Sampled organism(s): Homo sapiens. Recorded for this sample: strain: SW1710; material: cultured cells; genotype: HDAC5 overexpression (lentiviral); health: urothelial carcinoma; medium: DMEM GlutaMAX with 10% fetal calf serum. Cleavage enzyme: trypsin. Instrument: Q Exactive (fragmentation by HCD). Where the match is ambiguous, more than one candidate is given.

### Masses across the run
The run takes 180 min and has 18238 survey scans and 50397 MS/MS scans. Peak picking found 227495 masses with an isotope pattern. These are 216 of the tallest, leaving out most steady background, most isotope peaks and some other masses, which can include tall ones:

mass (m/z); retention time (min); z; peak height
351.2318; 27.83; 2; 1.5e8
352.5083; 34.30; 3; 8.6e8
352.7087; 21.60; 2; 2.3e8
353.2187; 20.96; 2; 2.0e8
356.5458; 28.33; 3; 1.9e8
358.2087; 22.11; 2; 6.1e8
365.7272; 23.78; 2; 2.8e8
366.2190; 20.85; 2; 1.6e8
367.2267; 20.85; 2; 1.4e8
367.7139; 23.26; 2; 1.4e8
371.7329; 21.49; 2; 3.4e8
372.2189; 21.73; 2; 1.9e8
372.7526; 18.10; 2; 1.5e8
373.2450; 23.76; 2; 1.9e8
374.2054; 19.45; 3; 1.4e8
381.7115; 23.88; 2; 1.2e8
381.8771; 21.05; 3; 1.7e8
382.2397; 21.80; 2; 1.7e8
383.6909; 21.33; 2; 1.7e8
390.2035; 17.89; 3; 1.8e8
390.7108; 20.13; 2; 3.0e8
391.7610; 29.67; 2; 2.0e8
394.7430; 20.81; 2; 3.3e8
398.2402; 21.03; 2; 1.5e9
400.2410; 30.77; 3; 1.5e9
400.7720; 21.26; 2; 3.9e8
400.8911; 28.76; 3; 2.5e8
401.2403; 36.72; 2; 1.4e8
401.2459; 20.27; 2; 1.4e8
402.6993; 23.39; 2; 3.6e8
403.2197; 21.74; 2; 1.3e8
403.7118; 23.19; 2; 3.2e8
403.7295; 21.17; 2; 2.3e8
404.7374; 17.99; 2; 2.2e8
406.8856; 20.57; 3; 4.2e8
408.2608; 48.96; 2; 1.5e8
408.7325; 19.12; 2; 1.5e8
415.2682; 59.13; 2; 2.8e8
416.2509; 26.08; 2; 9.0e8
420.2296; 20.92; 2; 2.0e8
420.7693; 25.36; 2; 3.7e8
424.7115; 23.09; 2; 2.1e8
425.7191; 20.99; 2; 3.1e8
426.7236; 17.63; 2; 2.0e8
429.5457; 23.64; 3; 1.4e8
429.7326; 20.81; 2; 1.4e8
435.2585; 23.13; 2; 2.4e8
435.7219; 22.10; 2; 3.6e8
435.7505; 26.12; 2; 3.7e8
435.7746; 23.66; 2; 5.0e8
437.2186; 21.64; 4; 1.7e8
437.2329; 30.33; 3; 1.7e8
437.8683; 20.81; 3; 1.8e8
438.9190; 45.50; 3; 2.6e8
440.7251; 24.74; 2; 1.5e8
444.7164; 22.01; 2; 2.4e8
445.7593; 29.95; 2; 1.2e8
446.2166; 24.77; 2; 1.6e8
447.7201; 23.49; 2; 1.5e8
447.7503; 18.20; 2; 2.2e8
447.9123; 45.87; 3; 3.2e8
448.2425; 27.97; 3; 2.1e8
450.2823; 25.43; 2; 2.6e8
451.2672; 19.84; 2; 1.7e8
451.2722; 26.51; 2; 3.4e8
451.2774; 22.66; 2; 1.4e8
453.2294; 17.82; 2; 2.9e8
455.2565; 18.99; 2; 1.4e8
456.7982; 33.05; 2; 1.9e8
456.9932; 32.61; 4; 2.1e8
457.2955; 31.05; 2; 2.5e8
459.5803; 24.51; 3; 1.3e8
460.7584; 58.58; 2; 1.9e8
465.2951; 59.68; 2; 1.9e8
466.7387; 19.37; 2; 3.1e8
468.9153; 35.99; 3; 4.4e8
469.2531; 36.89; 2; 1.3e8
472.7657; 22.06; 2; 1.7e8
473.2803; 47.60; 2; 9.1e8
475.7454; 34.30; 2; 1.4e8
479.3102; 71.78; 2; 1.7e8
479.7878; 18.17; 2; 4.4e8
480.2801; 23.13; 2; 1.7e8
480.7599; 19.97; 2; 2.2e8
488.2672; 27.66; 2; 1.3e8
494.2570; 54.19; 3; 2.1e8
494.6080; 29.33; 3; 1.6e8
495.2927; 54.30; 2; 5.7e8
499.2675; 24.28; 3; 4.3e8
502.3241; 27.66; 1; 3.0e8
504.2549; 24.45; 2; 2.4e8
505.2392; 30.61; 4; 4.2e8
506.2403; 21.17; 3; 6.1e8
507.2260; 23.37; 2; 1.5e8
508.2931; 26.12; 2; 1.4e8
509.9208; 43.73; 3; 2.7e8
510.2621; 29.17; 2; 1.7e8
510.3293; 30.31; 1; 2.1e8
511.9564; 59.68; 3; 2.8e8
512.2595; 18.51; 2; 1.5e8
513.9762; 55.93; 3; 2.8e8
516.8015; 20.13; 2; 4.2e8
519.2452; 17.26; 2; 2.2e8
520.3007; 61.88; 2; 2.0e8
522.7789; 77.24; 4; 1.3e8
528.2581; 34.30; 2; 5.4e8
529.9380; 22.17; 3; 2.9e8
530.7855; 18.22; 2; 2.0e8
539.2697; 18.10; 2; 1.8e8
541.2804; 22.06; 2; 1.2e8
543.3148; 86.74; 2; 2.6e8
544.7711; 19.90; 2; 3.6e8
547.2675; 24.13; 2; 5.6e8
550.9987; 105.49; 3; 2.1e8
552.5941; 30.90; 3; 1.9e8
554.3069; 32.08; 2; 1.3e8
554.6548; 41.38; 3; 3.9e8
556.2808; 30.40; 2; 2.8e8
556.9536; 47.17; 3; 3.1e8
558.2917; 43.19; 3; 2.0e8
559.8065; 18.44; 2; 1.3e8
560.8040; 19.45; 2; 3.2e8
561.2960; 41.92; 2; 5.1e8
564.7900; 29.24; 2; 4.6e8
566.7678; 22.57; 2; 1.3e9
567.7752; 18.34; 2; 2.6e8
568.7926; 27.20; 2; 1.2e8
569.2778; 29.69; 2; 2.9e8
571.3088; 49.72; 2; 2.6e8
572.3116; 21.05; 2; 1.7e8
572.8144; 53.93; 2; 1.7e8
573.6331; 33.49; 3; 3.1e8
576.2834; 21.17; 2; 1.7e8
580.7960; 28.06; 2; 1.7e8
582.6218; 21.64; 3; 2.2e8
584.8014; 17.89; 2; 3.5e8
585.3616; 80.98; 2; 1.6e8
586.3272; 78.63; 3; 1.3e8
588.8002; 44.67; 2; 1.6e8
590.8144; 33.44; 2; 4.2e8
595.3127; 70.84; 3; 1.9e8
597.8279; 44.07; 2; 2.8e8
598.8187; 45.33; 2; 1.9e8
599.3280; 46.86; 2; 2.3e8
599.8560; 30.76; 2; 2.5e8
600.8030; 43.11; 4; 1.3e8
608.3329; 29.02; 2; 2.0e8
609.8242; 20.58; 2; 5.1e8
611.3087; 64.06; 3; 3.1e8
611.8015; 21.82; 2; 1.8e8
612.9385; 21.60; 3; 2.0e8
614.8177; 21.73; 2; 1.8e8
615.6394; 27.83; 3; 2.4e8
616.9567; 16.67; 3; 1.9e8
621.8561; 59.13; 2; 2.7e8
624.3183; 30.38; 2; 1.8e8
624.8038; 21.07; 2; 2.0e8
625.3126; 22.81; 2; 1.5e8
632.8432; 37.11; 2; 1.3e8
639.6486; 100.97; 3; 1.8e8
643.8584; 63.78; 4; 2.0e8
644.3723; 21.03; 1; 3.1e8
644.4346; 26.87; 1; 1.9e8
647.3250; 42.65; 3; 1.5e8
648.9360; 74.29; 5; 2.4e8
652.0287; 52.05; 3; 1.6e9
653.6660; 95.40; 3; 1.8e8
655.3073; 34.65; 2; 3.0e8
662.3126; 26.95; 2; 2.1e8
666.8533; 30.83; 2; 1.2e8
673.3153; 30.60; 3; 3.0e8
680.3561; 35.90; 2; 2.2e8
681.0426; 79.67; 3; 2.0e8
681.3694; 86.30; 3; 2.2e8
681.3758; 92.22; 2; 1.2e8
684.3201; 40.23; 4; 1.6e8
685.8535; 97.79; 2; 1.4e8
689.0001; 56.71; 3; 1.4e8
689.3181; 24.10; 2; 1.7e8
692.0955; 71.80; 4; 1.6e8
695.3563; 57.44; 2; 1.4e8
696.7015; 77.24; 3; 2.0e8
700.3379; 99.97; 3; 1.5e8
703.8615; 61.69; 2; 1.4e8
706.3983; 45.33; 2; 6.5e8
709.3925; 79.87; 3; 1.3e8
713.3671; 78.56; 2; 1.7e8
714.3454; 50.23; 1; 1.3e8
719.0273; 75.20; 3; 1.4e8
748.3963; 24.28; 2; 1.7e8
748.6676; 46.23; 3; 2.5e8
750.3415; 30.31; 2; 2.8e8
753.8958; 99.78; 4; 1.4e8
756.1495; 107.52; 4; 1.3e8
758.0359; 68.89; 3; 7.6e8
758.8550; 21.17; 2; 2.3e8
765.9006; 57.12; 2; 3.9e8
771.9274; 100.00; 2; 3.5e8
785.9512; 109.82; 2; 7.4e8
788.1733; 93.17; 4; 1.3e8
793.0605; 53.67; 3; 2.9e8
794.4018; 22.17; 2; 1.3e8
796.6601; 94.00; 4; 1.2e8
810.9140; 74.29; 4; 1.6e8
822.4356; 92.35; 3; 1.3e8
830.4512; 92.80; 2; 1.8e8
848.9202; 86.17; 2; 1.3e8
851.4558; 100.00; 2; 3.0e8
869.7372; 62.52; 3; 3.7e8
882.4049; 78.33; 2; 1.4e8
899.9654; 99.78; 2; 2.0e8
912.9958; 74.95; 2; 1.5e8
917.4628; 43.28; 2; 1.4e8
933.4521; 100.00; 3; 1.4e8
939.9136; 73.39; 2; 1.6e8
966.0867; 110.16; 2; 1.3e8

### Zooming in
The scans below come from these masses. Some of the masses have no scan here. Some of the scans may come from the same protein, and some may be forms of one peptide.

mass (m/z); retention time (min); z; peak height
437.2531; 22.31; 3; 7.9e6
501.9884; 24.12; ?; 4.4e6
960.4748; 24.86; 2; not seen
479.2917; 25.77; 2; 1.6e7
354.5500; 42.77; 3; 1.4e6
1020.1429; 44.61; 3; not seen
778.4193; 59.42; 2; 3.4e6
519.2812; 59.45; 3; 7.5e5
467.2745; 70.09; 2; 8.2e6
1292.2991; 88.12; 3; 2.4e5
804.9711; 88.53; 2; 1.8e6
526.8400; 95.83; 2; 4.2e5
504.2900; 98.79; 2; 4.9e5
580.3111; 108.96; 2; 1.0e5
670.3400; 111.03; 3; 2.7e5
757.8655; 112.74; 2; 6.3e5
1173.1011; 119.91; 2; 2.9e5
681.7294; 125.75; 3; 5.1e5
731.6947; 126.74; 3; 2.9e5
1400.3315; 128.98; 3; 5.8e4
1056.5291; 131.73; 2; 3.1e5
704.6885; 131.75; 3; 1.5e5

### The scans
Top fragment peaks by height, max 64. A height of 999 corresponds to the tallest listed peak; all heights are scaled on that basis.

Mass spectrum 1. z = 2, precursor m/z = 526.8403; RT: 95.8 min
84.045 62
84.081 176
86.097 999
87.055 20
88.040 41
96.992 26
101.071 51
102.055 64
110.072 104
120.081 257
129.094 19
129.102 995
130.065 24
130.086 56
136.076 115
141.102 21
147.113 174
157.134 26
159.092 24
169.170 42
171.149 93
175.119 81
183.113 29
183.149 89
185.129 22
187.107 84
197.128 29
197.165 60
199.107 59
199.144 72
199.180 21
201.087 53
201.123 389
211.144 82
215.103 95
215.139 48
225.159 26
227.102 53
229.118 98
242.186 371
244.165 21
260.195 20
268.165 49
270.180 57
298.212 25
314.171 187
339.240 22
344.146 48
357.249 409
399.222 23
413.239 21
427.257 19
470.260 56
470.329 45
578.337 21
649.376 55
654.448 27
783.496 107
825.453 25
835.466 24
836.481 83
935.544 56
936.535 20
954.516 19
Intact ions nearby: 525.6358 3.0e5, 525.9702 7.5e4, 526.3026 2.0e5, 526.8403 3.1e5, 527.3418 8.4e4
Annotation:
- y1, 147.113
- y2, 260.195
- y3, 357.249
- y4, 470.329
- y6, 654.448
- y7, 783.496
- b2, 270.180
- b3, 399.222
- b4, 470.260
- y1-NH3, 130.086
- y3-H2O, 339.240
- a1, 129.102
- a2, 242.186
- internal-AL-CO, 157.134
- internal-LP-CO, 183.149
- internal-AL, 185.129
- internal-EA, 201.087
- internal-LP, 211.144
- internal-ALL, 298.212
- internal-LEA, 314.171
- internal-LEAL, 427.257
- immonium E-H2O, 84.045
- immonium K-NH3, 84.081
- immonium L/I, 86.097
- immonium E, 102.055
Candidate: [Carbamidomethyl]-VLEALLPLK, probability 0.75 or something unlisted, probability 0.25

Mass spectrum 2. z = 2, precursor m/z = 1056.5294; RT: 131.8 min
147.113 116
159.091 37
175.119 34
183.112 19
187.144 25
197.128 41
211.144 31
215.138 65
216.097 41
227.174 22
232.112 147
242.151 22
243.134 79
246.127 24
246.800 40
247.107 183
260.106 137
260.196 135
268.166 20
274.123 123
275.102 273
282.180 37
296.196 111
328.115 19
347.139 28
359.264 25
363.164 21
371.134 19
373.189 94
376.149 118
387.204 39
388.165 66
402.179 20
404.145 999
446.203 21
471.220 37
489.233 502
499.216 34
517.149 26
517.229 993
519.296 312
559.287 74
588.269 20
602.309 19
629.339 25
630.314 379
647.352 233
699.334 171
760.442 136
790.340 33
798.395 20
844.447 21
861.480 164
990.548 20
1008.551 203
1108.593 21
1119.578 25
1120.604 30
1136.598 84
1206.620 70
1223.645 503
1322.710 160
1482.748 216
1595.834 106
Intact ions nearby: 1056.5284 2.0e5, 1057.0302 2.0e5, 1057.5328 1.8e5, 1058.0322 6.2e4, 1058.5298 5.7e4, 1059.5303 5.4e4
Annotation:
- y1, 147.113
- y2, 260.196
- y3, 359.264
- y4, 519.296
- y5, 647.352
- y6, 760.442
- y7, 861.480
- y8, 1008.551
- y9, 1136.598
- y10, 1223.645
- y11, 1322.710
- y12, 1482.748
- y13, 1595.834
- b2, 275.102
- b3, 404.145
- b4, 517.229
- b5, 630.314
- b6, 790.340
- y7-NH3, 844.447
- y8-H2O, 990.548
- y9-NH3, 1119.578
- y10-NH3, 1206.620
- b4-H2O, 499.216
- a2, 247.107
- a3, 376.149
- a4, 489.233
- internal-TL-CO, 187.144
- internal-TL-H2O, 197.128
- internal-TL, 215.138
- internal-SQ, 216.097
- internal-IL, 227.174
- internal-C[Carbamidomethyl]V-CO, 232.112
- internal-LQ, 242.151
- internal-EI, 243.134
- internal-LC[Carbamidomethyl]-CO, 246.127
- internal-C[Carbamidomethyl]V, 260.106
- internal-LC[Carbamidomethyl], 274.123
- internal-C[Carbamidomethyl]VS, 347.139
- internal-SQF, 363.164
- internal-LC[Carbamidomethyl]V, 373.189
- internal-ILC[Carbamidomethyl], 387.204
- internal-QC[Carbamidomethyl]V, 388.165
- internal-LQC[Carbamidomethyl], 402.179
Candidate: [Gln->pyro-Glu]-QYEILC[Carbamidomethyl]VSQFTLQC[Carbamidomethyl]VLK, probability 0.99

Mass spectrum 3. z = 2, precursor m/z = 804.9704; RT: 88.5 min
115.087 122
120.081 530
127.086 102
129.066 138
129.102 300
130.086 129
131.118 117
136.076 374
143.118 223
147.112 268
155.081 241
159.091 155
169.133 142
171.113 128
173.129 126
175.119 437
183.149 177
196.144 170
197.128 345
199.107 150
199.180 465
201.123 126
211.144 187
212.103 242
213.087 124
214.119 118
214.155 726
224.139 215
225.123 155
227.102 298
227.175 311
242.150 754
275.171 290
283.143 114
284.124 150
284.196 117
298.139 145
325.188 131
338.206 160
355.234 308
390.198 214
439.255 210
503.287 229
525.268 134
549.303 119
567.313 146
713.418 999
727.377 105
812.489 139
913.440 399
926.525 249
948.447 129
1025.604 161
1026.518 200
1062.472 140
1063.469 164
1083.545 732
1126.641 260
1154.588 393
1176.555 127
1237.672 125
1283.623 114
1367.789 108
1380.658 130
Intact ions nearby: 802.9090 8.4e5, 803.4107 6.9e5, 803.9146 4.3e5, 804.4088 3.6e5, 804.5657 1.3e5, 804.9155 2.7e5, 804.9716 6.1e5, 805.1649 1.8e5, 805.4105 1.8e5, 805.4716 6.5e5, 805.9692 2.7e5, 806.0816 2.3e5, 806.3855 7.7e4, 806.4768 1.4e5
Annotation:
- y1, 147.112
- y3, 275.171
- y4, 390.198
- y5, 503.287
- y7, 713.418
- y8, 812.489
- y9, 926.525
- y10, 1025.604
- y11, 1126.641
- y13, 1367.789
- b2, 242.150
- b3, 355.234
- y1-H2O, 129.102
- y1-NH3, 130.086
- y2-NH3, 201.123
- y12-NH3, 1237.672
- b2-H2O, 224.139
- b2-NH3, 225.123
- b3-NH3, 338.206
- b5-NH3, 567.313
- a2, 214.155
- internal-PIID, 439.255
Candidate: QLLQTVNVPIIDGAK, probability 0.99
Probable co-eluting peptide: LGGPEAGLGEYLFER, charge 2, m/z 804.41; its peaks: b2 171.113, y1 175.119, b4 325.188, b6 525.268, y5 727.377, y7 913.440, y8 1026.518, y9 1083.545, y10 1154.588, y11 1283.623

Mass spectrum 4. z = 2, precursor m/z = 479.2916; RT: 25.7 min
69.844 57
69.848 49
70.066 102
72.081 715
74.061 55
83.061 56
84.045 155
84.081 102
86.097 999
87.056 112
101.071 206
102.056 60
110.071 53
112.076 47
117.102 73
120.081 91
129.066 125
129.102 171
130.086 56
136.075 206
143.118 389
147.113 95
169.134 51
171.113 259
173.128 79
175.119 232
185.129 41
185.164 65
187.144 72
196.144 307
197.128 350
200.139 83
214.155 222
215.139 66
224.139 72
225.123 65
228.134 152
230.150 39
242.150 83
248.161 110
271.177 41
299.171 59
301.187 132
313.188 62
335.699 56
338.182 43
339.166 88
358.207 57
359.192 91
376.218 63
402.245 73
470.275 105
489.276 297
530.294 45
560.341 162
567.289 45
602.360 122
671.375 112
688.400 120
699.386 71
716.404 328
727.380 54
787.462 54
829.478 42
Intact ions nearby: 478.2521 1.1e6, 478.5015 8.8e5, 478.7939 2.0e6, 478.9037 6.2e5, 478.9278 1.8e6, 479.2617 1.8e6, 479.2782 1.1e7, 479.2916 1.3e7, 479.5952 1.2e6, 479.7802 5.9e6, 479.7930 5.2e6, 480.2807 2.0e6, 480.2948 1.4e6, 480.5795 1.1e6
Annotation:
- y1, 147.113
- y2, 248.161
- y3, 376.218
- y5, 560.341
- y6, 688.400
- y7, 787.462
- b2, 171.113
- y1-H2O, 129.102
- y1-NH3, 130.086
- y2-H2O, 230.150
- y3-H2O, 358.207
- y3-NH3, 359.192
- y6-NH3, 671.375
- y6-H2O++, 335.699
- a2, 143.118
- internal-VQA, 299.171
- internal-QAL, 313.188
- immonium V, 72.081
- immonium T, 74.061
- immonium Q-NH3, 84.045
- immonium K-NH3, 84.081
- immonium L/I, 86.097
- immonium Q, 101.071
Candidate: GLVQALQTK, probability 0.99

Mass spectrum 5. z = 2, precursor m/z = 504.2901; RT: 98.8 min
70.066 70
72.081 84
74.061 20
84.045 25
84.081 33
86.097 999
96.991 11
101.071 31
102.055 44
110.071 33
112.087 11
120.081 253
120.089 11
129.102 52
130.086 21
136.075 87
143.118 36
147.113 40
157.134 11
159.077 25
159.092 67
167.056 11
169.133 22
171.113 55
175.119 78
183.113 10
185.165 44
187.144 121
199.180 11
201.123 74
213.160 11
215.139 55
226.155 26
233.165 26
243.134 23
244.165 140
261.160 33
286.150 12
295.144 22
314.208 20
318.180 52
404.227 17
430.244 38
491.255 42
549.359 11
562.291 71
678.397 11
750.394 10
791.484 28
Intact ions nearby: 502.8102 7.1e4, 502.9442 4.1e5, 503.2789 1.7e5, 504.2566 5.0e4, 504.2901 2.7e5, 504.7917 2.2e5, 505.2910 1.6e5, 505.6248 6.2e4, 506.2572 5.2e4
Annotation:
- y1, 147.113
- y2, 244.165
- y3, 430.244
- b2, 171.113
- y1-H2O, 129.102
- y1-NH3, 130.086
- y2-H2O, 226.155
- a2, 143.118
- internal-LF-CO, 233.165
- internal-LF, 261.160
- internal-FF, 295.144
- internal-GLF, 318.180
- immonium P, 70.066
- immonium K-NH3, 84.081
- immonium L/I, 86.097
- immonium F, 120.081
- immonium W, 159.092
Candidate: IGLFFWPK, probability 0.90
Probable co-eluting peptide: LVTLEEFLASTQR, charge 3, m/z 502.94; its peaks: y1 175.119, b2 213.160, b3 314.208, y3 404.227, y4 491.255, y5 562.291

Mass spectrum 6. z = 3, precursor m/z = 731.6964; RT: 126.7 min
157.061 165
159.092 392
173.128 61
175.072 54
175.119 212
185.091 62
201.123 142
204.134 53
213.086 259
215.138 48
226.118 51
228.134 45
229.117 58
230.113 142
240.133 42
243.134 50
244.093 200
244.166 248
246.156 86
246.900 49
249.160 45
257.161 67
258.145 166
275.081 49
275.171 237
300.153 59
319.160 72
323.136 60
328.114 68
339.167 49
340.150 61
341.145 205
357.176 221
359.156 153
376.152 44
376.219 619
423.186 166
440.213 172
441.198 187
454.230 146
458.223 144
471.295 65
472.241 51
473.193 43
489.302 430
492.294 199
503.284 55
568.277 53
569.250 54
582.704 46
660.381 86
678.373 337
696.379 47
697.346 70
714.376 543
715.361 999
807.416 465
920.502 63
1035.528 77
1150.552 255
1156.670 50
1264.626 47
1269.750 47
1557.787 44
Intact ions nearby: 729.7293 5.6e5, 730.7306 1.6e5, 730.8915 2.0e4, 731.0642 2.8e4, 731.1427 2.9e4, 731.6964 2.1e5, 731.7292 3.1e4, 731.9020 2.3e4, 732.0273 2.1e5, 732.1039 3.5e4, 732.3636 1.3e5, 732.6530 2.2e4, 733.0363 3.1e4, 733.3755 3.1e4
Annotation:
- y1, 175.119
- y2, 246.156
- y4, 492.294
- y5, 678.373
- y6, 807.416
- y7, 920.502
- y8, 1035.528
- y9, 1150.552
- b3, 359.156
- b4, 472.241
- b2-H2O, 213.086
- b3-H2O, 341.145
- b4-H2O, 454.230
- immonium W, 159.092
Candidate: ETQILNC[Carbamidomethyl]ALDDIEWFVAR, probability 0.99

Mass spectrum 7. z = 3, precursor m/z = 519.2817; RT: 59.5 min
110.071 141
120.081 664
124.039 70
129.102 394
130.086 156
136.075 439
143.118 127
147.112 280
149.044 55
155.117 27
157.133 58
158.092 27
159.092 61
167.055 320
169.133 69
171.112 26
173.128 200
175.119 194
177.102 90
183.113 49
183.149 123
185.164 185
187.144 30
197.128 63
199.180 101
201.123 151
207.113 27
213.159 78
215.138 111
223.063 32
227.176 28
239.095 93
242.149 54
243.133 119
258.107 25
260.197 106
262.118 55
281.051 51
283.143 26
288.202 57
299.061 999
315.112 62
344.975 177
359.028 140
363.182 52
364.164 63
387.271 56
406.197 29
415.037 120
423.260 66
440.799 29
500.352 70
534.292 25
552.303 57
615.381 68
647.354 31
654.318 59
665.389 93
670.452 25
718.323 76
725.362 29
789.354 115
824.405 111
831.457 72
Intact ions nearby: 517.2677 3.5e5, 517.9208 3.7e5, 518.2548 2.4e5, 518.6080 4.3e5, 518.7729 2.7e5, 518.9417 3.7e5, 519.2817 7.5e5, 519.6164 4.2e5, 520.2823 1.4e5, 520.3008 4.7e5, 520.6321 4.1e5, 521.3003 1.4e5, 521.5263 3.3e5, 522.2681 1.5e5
Annotation:
- y1, 175.119
- y2, 288.202
- y3, 387.271
- y4, 500.352
- y5, 615.381
- y7, 831.457
- b2, 201.123
- y1-NH3, 158.092
- b2-H2O, 183.113
- a2, 173.128
Candidate: SIQEAPVSEDLVIR, probability 0.90

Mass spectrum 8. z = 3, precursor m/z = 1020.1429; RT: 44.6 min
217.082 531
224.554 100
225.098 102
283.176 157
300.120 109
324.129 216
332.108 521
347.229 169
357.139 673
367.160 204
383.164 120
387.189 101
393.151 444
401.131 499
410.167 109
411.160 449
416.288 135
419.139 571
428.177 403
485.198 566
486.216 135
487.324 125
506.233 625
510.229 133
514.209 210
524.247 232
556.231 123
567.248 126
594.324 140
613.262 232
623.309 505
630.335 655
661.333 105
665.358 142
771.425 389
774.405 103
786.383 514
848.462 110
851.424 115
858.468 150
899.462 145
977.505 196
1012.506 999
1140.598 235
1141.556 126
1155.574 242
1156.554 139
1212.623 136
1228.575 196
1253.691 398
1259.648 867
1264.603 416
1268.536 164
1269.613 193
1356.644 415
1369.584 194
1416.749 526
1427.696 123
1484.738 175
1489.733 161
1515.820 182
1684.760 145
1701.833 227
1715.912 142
Annotation:
- y3, 347.229
- y7, 848.462
- y8, 977.505
- y11, 1259.648
- y11++, 630.335
- y13, 1489.733
- y15, 1701.833
- y15++, 851.424
- y21++, 1156.554
- y23++, 1228.575
- b2, 217.082
- b3, 332.108
- b4, 419.139
- b4-H2O, 401.131
- b5-H2O, 514.209
- internal-PGK, 283.176
- internal-KEE, 387.189
Candidate: SEDSIAGSGVEHSTPDTEPGKEESWVSIK, probability 0.90

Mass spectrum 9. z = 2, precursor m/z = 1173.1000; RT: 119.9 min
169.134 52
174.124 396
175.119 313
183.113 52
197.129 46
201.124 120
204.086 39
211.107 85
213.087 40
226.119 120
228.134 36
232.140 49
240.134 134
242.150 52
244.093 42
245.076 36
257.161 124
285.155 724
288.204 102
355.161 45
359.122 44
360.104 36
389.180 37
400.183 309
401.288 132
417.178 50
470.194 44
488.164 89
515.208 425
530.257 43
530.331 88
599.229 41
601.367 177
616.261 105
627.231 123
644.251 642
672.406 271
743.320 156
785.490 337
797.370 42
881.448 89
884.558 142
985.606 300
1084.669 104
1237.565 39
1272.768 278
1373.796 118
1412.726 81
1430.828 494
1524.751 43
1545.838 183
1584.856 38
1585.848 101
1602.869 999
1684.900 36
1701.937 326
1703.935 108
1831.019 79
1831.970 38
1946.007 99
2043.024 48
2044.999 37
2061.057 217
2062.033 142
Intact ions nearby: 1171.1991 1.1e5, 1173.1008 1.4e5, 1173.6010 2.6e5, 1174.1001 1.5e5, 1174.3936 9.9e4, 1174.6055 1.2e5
Annotation:
- y1, 175.119
- y2, 288.204
- y3, 401.288
- y4, 530.331
- y5, 601.367
- y6, 672.406
- y7, 785.490
- y8, 884.558
- y9, 985.606
- y10, 1084.669
- y13, 1373.796
- y14, 1430.828
- y15, 1545.838
- y16, 1602.869
- y17, 1701.937
- y19, 1946.007
- y20, 2061.057
- b2, 285.155
- b3, 400.183
- b4, 515.208
- b5, 644.251
- b6, 743.320
- y16-H2O, 1584.856
- y16-NH3, 1585.848
- y17-NH3, 1684.900
- y20-H2O, 2043.024
- b5-NH3, 627.231
- a2, 257.161
- a5, 616.261
- internal-VT-H2O, 183.113
- internal-VT, 201.124
- internal-QD, 244.093
- internal-DE, 245.076
- internal-QDD, 359.122
- internal-DDE, 360.104
- internal-QDDE, 488.164
Candidate: [Carbamidomethyl]-VQDDEVGDGTTSVTVLAAELLR, probability 0.70 or something unlisted, probability 0.30

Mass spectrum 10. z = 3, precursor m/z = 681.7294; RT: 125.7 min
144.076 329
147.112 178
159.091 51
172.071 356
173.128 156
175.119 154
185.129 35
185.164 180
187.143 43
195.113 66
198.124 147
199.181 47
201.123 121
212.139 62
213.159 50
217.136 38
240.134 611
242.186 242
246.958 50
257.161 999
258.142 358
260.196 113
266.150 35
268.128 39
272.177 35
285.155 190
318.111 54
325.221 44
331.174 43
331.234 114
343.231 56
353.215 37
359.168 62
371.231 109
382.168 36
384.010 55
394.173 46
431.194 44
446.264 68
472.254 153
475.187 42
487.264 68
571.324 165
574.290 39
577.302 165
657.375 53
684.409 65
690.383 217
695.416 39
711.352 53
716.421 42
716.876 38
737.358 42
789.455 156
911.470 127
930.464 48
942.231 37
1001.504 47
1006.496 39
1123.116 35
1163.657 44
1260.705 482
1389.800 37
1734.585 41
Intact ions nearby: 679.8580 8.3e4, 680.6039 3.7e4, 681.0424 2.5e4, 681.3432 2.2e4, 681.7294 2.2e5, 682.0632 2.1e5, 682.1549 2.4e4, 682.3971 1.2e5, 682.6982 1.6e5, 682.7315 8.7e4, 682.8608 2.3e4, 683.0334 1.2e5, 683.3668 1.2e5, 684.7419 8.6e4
Annotation: no ion series assigned
Candidate: no reliable match

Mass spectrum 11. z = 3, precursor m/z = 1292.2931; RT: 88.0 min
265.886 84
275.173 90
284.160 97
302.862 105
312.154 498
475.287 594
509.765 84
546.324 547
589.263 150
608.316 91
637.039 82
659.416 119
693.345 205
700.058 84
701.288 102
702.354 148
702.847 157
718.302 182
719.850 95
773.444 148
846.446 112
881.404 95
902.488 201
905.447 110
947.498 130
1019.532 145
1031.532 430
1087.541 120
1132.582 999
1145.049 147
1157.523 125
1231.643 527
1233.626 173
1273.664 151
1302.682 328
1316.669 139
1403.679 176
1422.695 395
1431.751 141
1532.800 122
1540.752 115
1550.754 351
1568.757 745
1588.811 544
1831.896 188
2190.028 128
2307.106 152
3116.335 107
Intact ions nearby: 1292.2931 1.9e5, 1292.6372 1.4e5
Annotation:
- y2, 275.173
- y4, 475.287
- y5, 546.324
- y6, 659.416
- y7, 773.444
- y8, 902.488
- y9, 1031.532
- y10, 1132.582
- y11, 1231.643
- y12, 1302.682
- y15, 1588.811
- y17, 1831.896
- b7, 846.446
- b8, 947.498
- b9++, 509.765
- b11, 1233.626
- b14, 1568.757
- y21-NH3++, 1145.049
- b10-H2O, 1087.541
- b11-H2O++, 608.316
- b12-H2O, 1316.669
- b13-H2O, 1403.679
- b13-H2O++, 702.354
- b13-NH3++, 702.847
- b14-H2O, 1550.754
- internal-PDV, 312.154
- internal-PDVYN, 589.263
- internal-PDVYNE, 718.302
Candidate: LPLQQHETASQTSFPDVYNEGTQAVTEENIASLQK at M+1, probability 0.45 or LPLQQHETASQTSFPDVYN[Deamidated]EGTQAVTEENIASLQK, probability 0.35 or something unlisted, probability 0.20

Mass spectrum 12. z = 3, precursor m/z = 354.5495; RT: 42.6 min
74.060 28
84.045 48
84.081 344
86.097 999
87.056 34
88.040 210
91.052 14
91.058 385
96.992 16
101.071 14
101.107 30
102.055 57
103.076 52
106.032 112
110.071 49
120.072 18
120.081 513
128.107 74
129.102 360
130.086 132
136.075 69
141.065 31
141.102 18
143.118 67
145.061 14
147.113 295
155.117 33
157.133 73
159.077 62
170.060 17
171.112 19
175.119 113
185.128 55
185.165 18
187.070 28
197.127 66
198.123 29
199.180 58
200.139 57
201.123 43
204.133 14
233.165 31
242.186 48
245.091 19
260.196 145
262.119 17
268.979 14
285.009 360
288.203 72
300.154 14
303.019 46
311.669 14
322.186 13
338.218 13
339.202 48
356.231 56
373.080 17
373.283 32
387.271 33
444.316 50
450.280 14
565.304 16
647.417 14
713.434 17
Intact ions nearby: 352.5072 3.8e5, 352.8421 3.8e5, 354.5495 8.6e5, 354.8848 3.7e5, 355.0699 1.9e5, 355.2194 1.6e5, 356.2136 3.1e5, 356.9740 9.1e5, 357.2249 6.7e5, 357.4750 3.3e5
Annotation:
- y1, 147.113
- y1++, 74.060
- y2, 260.196
- y3, 373.283
- y4, 444.316
- b2, 242.186
- b3, 356.231
- y1-H2O, 129.102
- y1-NH3, 130.086
- b3-H2O, 338.218
- b3-NH3, 339.202
- a1, 101.107
- internal-AL-CO, 157.133
- internal-DA-CO, 159.077
- internal-AL, 185.128
- internal-DA, 187.070
- internal-NF, 262.119
- internal-DAL, 300.154
- immonium K-NH3, 84.081
- immonium L/I, 86.097
- immonium N, 87.056
- immonium D, 88.040
- immonium F, 120.081
Candidate: KINFDALLK, probability 0.99

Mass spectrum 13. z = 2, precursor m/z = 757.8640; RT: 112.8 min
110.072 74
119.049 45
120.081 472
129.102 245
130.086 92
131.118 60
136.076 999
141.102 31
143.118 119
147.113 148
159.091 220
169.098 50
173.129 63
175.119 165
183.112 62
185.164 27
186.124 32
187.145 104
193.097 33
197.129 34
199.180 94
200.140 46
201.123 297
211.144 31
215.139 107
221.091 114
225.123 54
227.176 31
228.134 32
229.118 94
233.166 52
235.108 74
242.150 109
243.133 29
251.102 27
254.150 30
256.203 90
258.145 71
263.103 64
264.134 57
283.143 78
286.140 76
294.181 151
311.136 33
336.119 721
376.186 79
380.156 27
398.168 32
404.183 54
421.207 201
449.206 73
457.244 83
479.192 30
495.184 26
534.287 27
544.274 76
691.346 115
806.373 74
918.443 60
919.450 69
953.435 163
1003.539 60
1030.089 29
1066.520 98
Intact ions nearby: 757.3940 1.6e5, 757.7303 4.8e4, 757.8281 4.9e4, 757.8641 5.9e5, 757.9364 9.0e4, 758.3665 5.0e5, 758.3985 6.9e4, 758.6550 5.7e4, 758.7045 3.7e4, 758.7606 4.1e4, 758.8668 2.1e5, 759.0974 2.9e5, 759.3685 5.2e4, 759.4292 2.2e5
Annotation:
- y1, 147.113
- y2, 294.181
- y3, 457.244
- y4, 544.274
- y5, 691.346
- y6, 806.373
- y7, 953.435
- y8, 1066.520
- b2, 221.091
- b3, 336.119
- b4, 449.206
- y1-H2O, 129.102
- y1-NH3, 130.086
- a2, 193.097
- a4, 421.207
- internal-II-CO, 199.180
- internal-DI-CO, 201.123
- internal-II, 227.176
- internal-DI, 229.118
- internal-FS, 235.108
- internal-SY, 251.102
- internal-FD, 263.103
- internal-GDI, 286.140
- internal-IFD, 376.186
- internal-FSY, 398.168
- immonium F, 120.081
- immonium Y, 136.076
Candidate: YGDIIFDFSYFK, probability 0.99

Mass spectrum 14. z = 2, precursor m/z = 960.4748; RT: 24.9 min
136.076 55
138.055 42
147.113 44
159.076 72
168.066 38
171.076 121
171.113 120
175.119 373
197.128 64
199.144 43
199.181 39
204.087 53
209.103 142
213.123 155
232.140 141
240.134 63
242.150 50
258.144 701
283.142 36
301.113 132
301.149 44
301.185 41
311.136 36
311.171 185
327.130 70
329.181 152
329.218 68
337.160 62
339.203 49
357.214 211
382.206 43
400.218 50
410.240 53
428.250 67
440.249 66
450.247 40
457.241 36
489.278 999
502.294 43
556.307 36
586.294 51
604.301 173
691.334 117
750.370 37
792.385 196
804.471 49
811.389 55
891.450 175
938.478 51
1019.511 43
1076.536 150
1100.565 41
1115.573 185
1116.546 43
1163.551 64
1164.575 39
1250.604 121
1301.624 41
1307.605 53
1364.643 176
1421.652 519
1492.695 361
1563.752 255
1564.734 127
Annotation:
- y1, 175.119
- y2, 232.140
- y5, 489.278
- y6, 604.301
- y7, 691.334
- y8, 792.385
- y9, 891.450
- y10, 1019.511
- y11, 1076.536
- y12, 1163.551
- y13, 1250.604
- y14, 1307.605
- y15, 1364.643
- y16, 1421.652
- y17, 1492.695
- y18, 1563.752
- b2, 159.076
- b3, 258.144
- b4, 357.214
- b5, 428.250
- b7, 556.307
- y6-H2O, 586.294
- b3-H2O, 240.134
- b4-H2O, 339.203
- b5-H2O, 410.240
- a4, 329.218
- internal-AV, 171.113
- internal-VV, 199.144
- internal-VAA, 242.150
- internal-QVT-H2O, 311.171
- internal-QVT, 329.181
Candidate: SAVVAAGGGSSGQVTSN[Deamidated]GSIGR, probability 0.99

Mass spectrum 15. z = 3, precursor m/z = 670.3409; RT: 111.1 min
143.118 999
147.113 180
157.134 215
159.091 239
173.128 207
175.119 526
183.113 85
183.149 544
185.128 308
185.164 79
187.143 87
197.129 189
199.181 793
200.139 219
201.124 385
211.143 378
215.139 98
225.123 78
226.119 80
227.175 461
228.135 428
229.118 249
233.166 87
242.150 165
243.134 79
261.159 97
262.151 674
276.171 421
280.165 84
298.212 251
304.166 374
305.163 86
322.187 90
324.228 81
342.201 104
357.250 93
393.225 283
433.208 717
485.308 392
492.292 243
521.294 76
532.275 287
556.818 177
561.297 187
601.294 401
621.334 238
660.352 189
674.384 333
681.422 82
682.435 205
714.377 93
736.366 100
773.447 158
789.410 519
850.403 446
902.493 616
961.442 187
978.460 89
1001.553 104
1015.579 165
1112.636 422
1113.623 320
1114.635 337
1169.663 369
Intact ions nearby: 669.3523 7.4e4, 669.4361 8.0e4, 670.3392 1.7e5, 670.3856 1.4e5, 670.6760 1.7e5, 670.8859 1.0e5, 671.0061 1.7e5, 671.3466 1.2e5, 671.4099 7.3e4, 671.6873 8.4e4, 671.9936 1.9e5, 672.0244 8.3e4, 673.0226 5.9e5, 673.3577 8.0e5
Annotation:
- y1, 175.119
- y2, 322.187
- y3, 393.225
- y4, 492.292
- y5, 621.334
- y6, 736.366
- y7, 850.403
- y8, 978.460
- b2, 304.166
- b3, 433.208
- b4, 532.275
- y2-NH3, 305.163
- y8-NH3, 961.442
- b5-H2O, 601.294
- b6-H2O, 714.377
- a2, 276.171
Candidate: [Carbamidomethyl]-VFEVSLADLQNDEVAFR, probability 0.75 or something unlisted, probability 0.25

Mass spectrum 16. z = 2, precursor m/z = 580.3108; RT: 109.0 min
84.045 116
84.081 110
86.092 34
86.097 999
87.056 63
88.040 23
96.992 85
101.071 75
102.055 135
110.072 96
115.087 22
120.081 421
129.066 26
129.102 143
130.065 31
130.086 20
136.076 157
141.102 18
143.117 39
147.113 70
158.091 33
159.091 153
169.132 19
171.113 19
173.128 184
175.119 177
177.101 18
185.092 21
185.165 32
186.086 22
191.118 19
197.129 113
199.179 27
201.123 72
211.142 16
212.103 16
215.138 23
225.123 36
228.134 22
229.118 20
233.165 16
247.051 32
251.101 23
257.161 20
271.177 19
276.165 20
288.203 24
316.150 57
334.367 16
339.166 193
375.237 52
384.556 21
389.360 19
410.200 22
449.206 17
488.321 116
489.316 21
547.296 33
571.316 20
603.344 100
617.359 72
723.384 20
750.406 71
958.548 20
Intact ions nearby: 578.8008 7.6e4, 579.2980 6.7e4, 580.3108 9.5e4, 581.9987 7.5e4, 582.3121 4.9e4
Annotation:
- y1, 175.119
- y2, 288.203
- y3, 375.237
- y4, 488.321
- y5, 603.344
- y6, 750.406
- b2, 225.123
- b3, 339.166
- b4, 410.200
- y1-NH3, 158.091
- y2-NH3, 271.177
- a1, 84.045
- a2, 197.129
- internal-IS-CO, 173.128
- internal-NA, 186.086
- internal-IS, 201.123
- internal-LN, 228.134
- internal-DI, 229.118
- internal-DIS, 316.150
- immonium L/I, 86.097
- immonium N, 87.056
- immonium D, 88.040
- immonium Q, 101.071
- immonium F, 120.081
Candidate: [Gln->pyro-Glu]-QLNAFDISLR, probability 0.99

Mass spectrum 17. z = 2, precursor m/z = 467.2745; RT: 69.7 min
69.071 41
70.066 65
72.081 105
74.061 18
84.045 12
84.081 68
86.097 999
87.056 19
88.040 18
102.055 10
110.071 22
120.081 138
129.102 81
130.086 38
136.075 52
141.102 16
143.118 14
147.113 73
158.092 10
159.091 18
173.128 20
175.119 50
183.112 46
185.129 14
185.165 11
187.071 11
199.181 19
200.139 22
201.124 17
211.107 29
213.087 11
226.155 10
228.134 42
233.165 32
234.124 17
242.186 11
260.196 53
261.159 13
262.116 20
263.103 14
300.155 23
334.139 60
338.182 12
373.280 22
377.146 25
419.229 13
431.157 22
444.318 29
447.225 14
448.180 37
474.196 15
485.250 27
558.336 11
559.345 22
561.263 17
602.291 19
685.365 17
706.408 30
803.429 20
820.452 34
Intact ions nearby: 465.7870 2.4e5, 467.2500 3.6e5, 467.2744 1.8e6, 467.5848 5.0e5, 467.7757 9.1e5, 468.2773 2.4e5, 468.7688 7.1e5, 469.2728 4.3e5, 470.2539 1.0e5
Relative to scan 12, this peptide measures about 128.09 Da lighter. Shared peaks include scan 12's y1, y2, y3 and y4. Shifted by that mass: that scan's b3 to 228.134 (b2 here).
Annotation:
- y1, 147.113
- y2, 260.196
- y3, 373.280
- y4, 444.318
- y5, 559.345
- y6, 706.408
- y7, 820.452
- b2, 228.134
- b5, 561.263
- y1-H2O, 129.102
- y1-NH3, 130.086
- y2-H2O, 242.186
- y7-NH3, 803.429
- b2-NH3, 211.107
- a2, 200.139
- internal-AL, 185.129
- internal-DA, 187.071
- internal-NF-CO, 234.124
- internal-NF, 262.116
- internal-FD, 263.103
- internal-DAL, 300.155
- internal-FDA, 334.139
- internal-NFD, 377.146
- internal-FDAL, 447.225
- internal-NFDA, 448.180
- immonium K-NH3, 84.081
- immonium L/I, 86.097
- immonium N, 87.056
- immonium D, 88.040
- immonium F, 120.081
Candidate: INFDALLK, probability 0.99

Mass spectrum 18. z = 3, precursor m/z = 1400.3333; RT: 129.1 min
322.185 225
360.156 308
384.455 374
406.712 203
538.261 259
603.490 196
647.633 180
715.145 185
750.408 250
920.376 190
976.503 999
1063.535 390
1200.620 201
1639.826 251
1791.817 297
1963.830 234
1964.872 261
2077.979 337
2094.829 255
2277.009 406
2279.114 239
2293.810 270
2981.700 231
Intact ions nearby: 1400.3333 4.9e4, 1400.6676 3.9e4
Annotation:
- y2, 322.185
- y4, 538.261
- y6, 750.408
- y8, 976.503
- y9, 1063.535
- b8, 920.376
- internal-PFD, 360.156
Candidate: LDC[Carbamidomethyl]PFDTAVQLAAYNLQAELGDYDLAEHSPELVSEFR at M+2, probability 0.55 or something unlisted, probability 0.45

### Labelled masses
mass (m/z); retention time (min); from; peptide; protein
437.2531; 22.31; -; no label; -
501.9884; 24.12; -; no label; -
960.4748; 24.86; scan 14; SAVVAAGGGSSGQVTSN[Deamidated]GSIGR; CLPTM1
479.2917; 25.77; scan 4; GLVQALQTK; FASN
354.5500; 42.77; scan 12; KINFDALLK; TMBIM6
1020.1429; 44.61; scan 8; SEDSIAGSGVEHSTPDTEPGKEESWVSIK; AKAP12
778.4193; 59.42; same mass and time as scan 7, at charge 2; SIQEAPVSEDLVIR; TOR1AIP1
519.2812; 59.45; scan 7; SIQEAPVSEDLVIR; TOR1AIP1
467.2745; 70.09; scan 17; INFDALLK; TMBIM6
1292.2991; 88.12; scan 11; LPLQQHETASQTSFPDVYNEGTQAVTEENIASLQK at M+1 (only a guess); GOLGB1, if the peptide is right
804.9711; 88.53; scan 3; QLLQTVNVPIIDGAK; AKAP12
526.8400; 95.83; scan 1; [Carbamidomethyl]-VLEALLPLK (uncertain); FASN, if the peptide is right
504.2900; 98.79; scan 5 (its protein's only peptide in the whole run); IGLFFWPK; EPB41L5 (or a close relative) (rests on one peptide)
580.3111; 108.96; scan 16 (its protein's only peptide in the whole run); [Gln->pyro-Glu]-QLNAFDISLR; INPPL1 (rests on one peptide)
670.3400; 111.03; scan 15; [Carbamidomethyl]-VFEVSLADLQNDEVAFR (uncertain); RPS3A, if the peptide is right
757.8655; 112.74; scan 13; YGDIIFDFSYFK; WASHC5
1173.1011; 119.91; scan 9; [Carbamidomethyl]-VQDDEVGDGTTSVTVLAAELLR (uncertain); CCT2, if the peptide is right
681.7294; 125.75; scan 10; no label; -
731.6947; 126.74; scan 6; ETQILNC[Carbamidomethyl]ALDDIEWFVAR; EPS8L2
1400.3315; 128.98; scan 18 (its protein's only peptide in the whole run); LDC[Carbamidomethyl]PFDTAVQLAAYNLQAELGDYDLAEHSPELVSEFR at M+2 (uncertain); EPB41L5, if the peptide is right (rests on one peptide)
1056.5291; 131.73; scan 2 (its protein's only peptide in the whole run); [Gln->pyro-Glu]-QYEILC[Carbamidomethyl]VSQFTLQC[Carbamidomethyl]VLK; DTD1 (rests on one peptide)
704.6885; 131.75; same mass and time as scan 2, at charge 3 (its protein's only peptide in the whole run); [Gln->pyro-Glu]-QYEILC[Carbamidomethyl]VSQFTLQC[Carbamidomethyl]VLK; DTD1 (rests on one peptide)

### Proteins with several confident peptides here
- Scans 3 and 8: 2 peptides of A-kinase anchor protein 12 (AKAP12, Q02952). These scans cover residues 780-808 and 1373-1387 of its 1782 residues.
- Scans 12 and 17: 2 peptides of Bax inhibitor 1 (TMBIM6, P55061). These scans cover residues 7-15 of its 237 residues.